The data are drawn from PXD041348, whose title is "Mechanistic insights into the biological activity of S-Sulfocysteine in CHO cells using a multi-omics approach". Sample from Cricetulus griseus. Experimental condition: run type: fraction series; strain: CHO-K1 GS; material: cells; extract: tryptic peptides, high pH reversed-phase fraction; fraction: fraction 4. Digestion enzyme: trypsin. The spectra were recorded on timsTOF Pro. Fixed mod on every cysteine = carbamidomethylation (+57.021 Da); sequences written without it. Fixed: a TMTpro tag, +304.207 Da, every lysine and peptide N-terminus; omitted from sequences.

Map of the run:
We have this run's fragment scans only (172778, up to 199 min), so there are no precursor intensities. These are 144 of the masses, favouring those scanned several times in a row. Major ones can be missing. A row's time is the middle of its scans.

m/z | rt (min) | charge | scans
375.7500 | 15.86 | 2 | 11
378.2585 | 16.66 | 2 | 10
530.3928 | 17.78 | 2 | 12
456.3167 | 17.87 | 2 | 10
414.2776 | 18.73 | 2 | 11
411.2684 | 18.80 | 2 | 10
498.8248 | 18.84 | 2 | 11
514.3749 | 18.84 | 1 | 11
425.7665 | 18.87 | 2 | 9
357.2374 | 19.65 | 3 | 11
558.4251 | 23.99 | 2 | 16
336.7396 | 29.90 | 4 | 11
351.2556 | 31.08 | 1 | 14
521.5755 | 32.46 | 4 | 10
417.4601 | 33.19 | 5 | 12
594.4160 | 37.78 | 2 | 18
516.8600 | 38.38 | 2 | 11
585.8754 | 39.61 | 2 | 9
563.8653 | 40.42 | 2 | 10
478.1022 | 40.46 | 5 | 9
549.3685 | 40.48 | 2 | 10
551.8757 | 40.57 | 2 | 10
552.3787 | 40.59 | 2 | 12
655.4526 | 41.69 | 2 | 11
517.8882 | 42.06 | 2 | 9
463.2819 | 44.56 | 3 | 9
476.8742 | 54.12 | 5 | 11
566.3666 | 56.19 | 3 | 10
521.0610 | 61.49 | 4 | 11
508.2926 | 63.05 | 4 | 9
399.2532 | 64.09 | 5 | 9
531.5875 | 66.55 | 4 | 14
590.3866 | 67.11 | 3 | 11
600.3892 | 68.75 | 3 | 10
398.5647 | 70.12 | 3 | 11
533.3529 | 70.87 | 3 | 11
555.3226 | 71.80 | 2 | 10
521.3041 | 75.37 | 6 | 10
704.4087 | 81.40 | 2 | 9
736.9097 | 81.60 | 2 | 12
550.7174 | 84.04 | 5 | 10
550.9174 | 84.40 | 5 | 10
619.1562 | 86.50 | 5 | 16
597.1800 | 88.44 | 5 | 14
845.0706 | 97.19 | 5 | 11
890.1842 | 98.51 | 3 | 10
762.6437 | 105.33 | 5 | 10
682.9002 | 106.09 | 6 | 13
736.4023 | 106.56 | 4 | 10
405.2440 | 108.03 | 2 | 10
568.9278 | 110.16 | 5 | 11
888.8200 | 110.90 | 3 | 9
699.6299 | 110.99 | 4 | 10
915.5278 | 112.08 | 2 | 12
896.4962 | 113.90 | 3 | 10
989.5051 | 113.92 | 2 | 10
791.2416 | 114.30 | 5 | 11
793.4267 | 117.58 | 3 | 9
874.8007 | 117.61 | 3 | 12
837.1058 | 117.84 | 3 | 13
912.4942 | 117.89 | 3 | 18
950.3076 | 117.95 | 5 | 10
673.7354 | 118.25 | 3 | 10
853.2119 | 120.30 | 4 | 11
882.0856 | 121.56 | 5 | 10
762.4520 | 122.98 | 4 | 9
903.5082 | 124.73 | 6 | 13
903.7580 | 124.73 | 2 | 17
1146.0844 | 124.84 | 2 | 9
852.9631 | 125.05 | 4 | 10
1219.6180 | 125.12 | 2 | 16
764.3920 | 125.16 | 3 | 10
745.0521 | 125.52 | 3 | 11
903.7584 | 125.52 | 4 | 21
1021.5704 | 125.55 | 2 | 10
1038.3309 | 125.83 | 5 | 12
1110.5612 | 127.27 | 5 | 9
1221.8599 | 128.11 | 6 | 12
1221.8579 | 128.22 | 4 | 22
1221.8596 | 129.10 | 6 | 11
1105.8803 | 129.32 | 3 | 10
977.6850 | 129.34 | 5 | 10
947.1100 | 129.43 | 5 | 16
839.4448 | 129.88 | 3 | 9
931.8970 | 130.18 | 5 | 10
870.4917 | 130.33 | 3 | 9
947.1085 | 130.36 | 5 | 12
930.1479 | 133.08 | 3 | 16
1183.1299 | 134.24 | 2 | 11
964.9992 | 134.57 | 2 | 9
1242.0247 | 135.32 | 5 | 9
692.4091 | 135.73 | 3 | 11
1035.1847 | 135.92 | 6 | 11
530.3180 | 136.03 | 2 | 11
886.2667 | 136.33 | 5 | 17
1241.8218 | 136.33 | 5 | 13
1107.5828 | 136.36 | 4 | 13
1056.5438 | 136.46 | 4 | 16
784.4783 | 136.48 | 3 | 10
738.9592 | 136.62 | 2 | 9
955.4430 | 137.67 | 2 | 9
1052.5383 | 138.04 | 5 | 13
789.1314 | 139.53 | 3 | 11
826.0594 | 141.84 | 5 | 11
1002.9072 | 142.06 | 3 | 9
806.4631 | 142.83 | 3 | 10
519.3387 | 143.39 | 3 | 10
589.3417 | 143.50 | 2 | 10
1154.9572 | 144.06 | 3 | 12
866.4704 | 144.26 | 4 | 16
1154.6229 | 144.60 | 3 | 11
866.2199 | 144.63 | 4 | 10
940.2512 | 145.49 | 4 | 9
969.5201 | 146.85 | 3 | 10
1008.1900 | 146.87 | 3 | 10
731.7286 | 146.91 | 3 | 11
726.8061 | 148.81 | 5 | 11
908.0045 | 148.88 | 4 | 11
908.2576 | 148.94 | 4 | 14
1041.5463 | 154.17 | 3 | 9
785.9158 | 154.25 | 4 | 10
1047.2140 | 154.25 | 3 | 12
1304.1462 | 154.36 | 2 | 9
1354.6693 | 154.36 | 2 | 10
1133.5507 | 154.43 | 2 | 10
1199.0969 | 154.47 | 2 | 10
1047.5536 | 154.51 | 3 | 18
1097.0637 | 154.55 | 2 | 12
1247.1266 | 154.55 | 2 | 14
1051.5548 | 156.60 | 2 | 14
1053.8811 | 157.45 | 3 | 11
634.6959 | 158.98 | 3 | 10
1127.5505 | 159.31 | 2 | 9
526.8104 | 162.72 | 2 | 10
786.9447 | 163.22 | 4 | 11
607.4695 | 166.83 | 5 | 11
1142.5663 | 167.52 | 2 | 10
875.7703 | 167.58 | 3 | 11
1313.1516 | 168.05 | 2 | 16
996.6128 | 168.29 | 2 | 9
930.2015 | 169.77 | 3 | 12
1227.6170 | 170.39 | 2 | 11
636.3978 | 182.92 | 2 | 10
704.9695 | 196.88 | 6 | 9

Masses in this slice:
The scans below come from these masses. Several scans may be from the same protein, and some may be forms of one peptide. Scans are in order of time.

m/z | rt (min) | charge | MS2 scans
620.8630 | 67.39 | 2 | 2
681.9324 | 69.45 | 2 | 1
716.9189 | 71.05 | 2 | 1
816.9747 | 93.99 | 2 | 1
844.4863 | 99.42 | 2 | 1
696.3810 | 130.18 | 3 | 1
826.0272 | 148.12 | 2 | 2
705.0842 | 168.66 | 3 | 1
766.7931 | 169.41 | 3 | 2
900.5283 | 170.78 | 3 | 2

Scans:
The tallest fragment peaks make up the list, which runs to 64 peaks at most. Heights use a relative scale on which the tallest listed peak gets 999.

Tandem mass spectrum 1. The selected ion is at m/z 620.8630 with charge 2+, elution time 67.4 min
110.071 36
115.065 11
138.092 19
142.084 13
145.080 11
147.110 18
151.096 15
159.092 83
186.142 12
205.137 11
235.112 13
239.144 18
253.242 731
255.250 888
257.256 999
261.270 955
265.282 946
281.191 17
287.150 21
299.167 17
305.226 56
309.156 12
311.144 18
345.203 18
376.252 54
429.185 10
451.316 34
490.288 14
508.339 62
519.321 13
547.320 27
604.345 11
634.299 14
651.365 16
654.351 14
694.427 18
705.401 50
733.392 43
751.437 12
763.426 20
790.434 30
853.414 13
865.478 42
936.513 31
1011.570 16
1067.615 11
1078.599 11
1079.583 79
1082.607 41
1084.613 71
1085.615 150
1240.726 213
Assignments: 159.092 [W immonium] | 376.252 [b1] | 451.316 [y1] | 490.288 [b3] | 508.339 [y2] | 519.321 [a4] | 547.320 [b4] | 694.427 [y3] | 705.401 [a5] | 733.392 [b5] | 751.437 [y4] | 865.478 [y6] | 1240.726 [precursor]
Suggested sequence: AGGGWGK [probable, 90%]
From: BTB/POZ domain-containing protein KCTD17 isoform X1 (Kctd17, A0A9J7FK20)

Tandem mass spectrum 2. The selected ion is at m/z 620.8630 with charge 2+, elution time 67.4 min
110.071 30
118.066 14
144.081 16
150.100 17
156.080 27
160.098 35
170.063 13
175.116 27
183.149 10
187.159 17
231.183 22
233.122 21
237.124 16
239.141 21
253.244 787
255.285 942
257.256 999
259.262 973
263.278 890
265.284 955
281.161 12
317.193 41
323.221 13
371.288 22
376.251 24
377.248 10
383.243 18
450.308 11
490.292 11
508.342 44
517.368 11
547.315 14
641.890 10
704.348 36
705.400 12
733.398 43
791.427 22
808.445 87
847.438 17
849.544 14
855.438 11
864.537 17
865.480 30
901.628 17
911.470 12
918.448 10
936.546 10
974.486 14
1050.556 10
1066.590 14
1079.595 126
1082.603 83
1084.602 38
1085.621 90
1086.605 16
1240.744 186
The same precursor as scan 1 and at about the same time. Recurring here: that scan's b1, b3, b4, b5, y2 and y6.
Assignments: 376.251 [b1] | 490.292 [b3] | 508.342 [y2] | 547.315 [b4] | 705.400 [a5] | 733.398 [b5] | 791.427 [y5-NH3] | 865.480 [y6]
Suggested sequence: AGGGWGK [probable, 90%]
From: BTB/POZ domain-containing protein KCTD17 isoform X1 (Kctd17, A0A9J7FK20)

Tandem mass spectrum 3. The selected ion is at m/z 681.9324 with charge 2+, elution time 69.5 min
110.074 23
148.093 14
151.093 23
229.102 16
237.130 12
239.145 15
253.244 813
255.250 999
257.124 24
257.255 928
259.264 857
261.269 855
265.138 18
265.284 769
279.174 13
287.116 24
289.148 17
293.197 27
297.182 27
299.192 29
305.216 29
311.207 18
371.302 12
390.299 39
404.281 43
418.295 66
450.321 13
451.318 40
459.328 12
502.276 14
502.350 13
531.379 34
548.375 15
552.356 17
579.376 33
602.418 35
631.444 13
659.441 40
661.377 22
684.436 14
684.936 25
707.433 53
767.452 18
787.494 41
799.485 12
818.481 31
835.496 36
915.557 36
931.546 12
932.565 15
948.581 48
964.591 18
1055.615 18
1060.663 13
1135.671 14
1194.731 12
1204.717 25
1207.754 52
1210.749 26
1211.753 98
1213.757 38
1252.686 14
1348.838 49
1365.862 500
Assignments: no assignments
Suggested sequence: none found

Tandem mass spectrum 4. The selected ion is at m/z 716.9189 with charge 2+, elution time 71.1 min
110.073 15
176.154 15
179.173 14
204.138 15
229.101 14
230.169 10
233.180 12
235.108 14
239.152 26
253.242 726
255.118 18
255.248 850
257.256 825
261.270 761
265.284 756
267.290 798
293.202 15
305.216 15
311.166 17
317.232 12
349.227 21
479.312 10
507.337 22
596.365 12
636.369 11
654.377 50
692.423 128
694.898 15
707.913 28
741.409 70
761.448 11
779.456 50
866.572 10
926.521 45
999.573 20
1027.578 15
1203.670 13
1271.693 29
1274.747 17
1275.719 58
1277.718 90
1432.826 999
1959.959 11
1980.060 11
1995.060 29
Assignments: 305.216 [cleaved tag] | 479.312 [a2] | 636.369 [b3-H2O] | 654.377 [b3] | 692.423 [y4] | 707.913 [precursor-H2O 2+] | 741.409 [b4] | 761.448 [y5-H2O] | 779.456 [y5] | 926.521 [y6] | 1027.578 [y7] | 1432.826 [precursor]
Suggested sequence: TTFSPSGK [probable, 85%]; or something else [outside chance, 15%]
From: Proteasome subunit alpha type (Psma2, G3HSF3)

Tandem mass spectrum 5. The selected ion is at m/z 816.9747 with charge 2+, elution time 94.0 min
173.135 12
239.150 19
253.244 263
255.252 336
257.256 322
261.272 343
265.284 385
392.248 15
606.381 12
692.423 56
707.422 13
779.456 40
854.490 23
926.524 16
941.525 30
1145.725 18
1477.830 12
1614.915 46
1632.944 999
Relative to scan 4, this peptide measures about 200.11 Da heavier. The peaks in common include that scan's y4, y5 and y6. Shifted by that mass: scan 4's b3 to 854.490 (b5 here), b4 to 941.525 (b6 here).
Assignments: 392.248 [b1] | 606.381 [b3] | 692.423 [y4] | 707.422 [b4] | 779.456 [y5] | 854.490 [b5] | 926.524 [y6] | 941.525 [b6] | 1632.944 [precursor]
Suggested sequence: SLTTFSPSGK [probable, 90%]
From: Proteasome subunit alpha type (Psma2, G3HSF3)

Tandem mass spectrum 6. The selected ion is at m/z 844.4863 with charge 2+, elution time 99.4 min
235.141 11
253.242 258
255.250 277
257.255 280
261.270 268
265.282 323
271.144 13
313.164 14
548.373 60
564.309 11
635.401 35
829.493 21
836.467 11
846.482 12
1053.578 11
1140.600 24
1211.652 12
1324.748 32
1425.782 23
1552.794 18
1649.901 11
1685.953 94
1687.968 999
Assignments: 548.373 [y2] | 564.309 [b2] | 635.401 [y3] | 1053.578 [b7] | 1140.600 [b8] | 1687.968 [precursor]
Suggested sequence: CVVGGYLSPK [probable, 90%]
From: Mitochondrial dynamics protein MID51 (Mief1, A0A8C2MG40)

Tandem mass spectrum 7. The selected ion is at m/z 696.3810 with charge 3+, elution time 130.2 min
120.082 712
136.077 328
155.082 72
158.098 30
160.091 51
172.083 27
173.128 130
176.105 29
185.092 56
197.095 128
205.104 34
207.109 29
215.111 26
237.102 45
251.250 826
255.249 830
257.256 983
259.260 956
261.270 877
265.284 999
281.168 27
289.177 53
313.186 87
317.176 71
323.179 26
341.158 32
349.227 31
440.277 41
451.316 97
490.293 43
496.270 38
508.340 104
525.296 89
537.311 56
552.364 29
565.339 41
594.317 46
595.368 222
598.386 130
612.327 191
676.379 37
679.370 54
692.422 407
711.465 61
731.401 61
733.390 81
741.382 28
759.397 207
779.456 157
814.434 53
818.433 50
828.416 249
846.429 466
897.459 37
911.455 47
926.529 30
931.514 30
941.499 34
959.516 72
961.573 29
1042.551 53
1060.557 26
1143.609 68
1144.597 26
Against scan 5, the neutral mass is about 454.19 Da heavier. Shared peaks include that scan's y4, y5 and y6. Moved by the same mass: scan 5's b1 to 846.429 (b5 here), b3 to 1060.557 (b7 here).
Assignments: 120.082 [F immonium] | 136.077 [Y immonium] | 451.316 [y1] | 508.340 [y2] | 525.296 [b2] | 594.317 [b3-H2O] | 595.368 [y3] | 612.327 [b3] | 692.422 [y4] | 731.401 [a4] | 741.382 [b4-H2O] | 759.397 [b4] | 779.456 [y5] | 818.433 [a5] | 828.416 [b5-H2O] | 846.429 [b5] | 926.529 [y6] | 931.514 [a6] | 941.499 [b6-H2O] | 959.516 [b6] | 1042.551 [b7-H2O] | 1060.557 [b7] | 1143.609 [b8-H2O]
Suggested sequence: GYSFSLTTFSPSGK [secure, 99%]
From: Proteasome subunit alpha type (Psma2, G3HSF3)

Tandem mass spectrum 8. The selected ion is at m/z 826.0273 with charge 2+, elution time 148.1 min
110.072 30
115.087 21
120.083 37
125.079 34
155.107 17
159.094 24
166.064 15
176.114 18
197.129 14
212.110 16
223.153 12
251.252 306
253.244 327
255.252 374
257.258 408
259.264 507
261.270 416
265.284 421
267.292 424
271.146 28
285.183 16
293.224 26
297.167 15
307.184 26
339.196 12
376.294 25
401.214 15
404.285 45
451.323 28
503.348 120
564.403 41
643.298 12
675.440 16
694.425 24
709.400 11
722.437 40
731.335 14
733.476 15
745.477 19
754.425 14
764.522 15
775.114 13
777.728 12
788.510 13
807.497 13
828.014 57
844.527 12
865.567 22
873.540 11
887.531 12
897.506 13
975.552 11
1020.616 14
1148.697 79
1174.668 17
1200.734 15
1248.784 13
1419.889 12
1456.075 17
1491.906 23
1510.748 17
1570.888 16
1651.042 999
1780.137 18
Assignments: 159.094 [W immonium] | 376.294 [a1] | 404.285 [b1] | 451.323 [y1] | 503.348 [b2] | 564.403 [y2] | 764.522 [y4] | 865.567 [y5] | 887.531 [b5] | 1148.697 [y7] | 1200.734 [b8] | 1651.042 [precursor]
Suggested sequence: VVPWTSILK [probable, 90%]
From: Sialin (Slc17a5, G3HH38)

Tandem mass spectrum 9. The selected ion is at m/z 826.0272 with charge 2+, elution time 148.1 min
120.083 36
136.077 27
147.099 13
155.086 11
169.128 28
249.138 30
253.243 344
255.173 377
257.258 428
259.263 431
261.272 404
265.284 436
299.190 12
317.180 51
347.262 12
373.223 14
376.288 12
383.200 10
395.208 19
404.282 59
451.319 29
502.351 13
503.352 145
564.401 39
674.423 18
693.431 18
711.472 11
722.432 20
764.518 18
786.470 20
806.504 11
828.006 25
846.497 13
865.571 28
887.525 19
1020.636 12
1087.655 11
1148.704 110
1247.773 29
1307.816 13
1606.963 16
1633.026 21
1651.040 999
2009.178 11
The same precursor as scan 8 and at about the same time. Recurring here: scan 8's b1, b2, b5, y1, y2, y4, y5 and y7.
Assignments: 376.288 [a1] | 404.282 [b1] | 451.319 [y1] | 503.352 [b2] | 564.401 [y2] | 764.518 [y4] | 786.470 [b4] | 865.571 [y5] | 887.525 [b5] | 1087.655 [b7] | 1148.704 [y7] | 1247.773 [y8] | 1651.040 [precursor]
Suggested sequence: VVPWTSILK [probable, 90%]
From: Sialin (Slc17a5, G3HH38)

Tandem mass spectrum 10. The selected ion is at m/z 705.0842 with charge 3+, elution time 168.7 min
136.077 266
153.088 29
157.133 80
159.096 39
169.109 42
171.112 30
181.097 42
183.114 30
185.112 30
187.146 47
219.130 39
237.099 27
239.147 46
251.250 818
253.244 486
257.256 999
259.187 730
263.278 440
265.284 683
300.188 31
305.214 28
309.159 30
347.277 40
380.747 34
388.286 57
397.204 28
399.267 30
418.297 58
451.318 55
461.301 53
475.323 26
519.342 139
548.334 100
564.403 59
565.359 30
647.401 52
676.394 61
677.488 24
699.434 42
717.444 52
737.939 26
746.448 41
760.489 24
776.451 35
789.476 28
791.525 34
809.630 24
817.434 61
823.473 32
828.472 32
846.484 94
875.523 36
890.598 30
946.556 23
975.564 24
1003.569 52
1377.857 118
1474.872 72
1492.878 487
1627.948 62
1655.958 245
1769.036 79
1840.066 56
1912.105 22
Assignments: 136.077 [Y immonium] | 305.214 [cleaved tag] | 418.297 [b1] | 519.342 [b2] | 647.401 [VKD internal] | 699.434 [b4-H2O] | 717.444 [b4] | 737.939 [b8-H2O 2+] | 828.472 [b9 2+] | 846.484 [b5] | 1377.857 [b7] | 1474.872 [b8-H2O] | 1492.878 [b8] | 1627.948 [a9] | 1655.958 [b9] | 1769.036 [b10] | 1840.066 [b11]
Suggested sequence: LTPTEVKDYLAAIA [secure, 99%]
From: Proteasome subunit alpha type (Psma2, G3HSF3)

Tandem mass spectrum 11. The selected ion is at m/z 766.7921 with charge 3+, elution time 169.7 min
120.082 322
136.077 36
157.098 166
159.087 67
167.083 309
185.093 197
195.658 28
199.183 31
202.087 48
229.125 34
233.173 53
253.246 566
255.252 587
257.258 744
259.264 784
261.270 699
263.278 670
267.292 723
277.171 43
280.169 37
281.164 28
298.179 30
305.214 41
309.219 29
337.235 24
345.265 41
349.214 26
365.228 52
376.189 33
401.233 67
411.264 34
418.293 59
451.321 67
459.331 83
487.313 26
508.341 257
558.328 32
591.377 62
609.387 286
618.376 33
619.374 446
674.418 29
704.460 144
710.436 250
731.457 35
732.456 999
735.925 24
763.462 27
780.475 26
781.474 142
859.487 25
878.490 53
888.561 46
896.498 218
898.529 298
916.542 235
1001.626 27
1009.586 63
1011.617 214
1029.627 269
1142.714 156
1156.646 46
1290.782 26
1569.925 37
Assignments: 120.082 [F immonium] | 305.214 [cleaved tag] | 376.189 [FLD internal] | 418.293 [b1] | 451.321 [y1] | 508.341 [y2] | 558.328 [PSLIF internal] | 591.377 [a3] | 609.387 [y3] | 619.374 [b3] | 704.460 [a4] | 710.436 [y4] | 732.456 [b4] | 763.462 [y5-H2O] | 781.474 [y5] | 878.490 [y6-H2O] | 896.498 [y6] | 898.529 [b6-H2O] | 916.542 [b6] | 1001.626 [a7] | 1009.586 [y7] | 1011.617 [b7-H2O] | 1029.627 [b7] | 1142.714 [b8] | 1156.646 [y8]
Suggested sequence: ISNIPSLIFLDATTGK [secure, 99%]
From: Nucleoredoxin (Nxn, A0A8C2M2Q5)

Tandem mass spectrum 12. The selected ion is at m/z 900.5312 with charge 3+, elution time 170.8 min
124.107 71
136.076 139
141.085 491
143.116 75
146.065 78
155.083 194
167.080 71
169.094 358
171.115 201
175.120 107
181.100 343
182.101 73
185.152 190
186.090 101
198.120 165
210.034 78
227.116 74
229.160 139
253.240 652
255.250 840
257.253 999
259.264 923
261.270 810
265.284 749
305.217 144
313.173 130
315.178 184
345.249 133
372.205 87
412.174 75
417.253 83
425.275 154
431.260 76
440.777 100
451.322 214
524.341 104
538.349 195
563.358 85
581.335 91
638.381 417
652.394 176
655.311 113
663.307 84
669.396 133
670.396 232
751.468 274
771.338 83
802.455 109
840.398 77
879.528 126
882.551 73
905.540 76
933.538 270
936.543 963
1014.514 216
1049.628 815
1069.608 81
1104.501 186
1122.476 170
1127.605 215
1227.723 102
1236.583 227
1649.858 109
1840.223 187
Assignments: 136.076 [Y immonium] | 175.120 [y1] | 305.217 [cleaved tag] | 425.275 [IPTL internal] | 524.341 [PTLIV internal] | 563.358 [b2-H2O] | 638.381 [b3] | 670.396 [y12 2+] | 751.468 [b4] | 802.455 [y7] | 879.528 [b5] | 936.543 [b6] | 1014.514 [y9] | 1049.628 [b7] | 1127.605 [y10]
Suggested sequence: LYGIQGIPTLIVLDPQGEVITR [probable, 90%]
From: Nucleoredoxin (Nxn, A0A8C2M2Q5)

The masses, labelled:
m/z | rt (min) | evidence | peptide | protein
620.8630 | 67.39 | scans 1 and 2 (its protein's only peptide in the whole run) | AGGGWGK | Kctd17 (rests on one peptide)
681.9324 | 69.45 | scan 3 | no label | -
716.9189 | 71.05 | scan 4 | TTFSPSGK | Psma2
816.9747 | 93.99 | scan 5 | SLTTFSPSGK | Psma2
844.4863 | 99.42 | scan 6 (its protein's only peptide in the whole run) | CVVGGYLSPK | Mief1 (rests on one peptide)
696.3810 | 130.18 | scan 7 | GYSFSLTTFSPSGK | Psma2
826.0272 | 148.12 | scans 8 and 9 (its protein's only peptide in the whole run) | VVPWTSILK | Slc17a5 (rests on one peptide)
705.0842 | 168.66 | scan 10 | LTPTEVKDYLAAIA | Psma2
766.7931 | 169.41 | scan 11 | ISNIPSLIFLDATTGK | Nxn
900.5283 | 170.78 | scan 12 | LYGIQGIPTLIVLDPQGEVITR | Nxn

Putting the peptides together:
- Scans 4, 5, 7 and 10: 4 peptides of Proteasome subunit alpha type (Psma2, G3HSF3). These scans cover residues 5-18 and 221-234 of its 234 residues.
- Scans 11 and 12: 2 peptides of Nucleoredoxin (Nxn, A0A8C2M2Q5). These scans cover residues 129-144 and 269-290 of its 435 residues.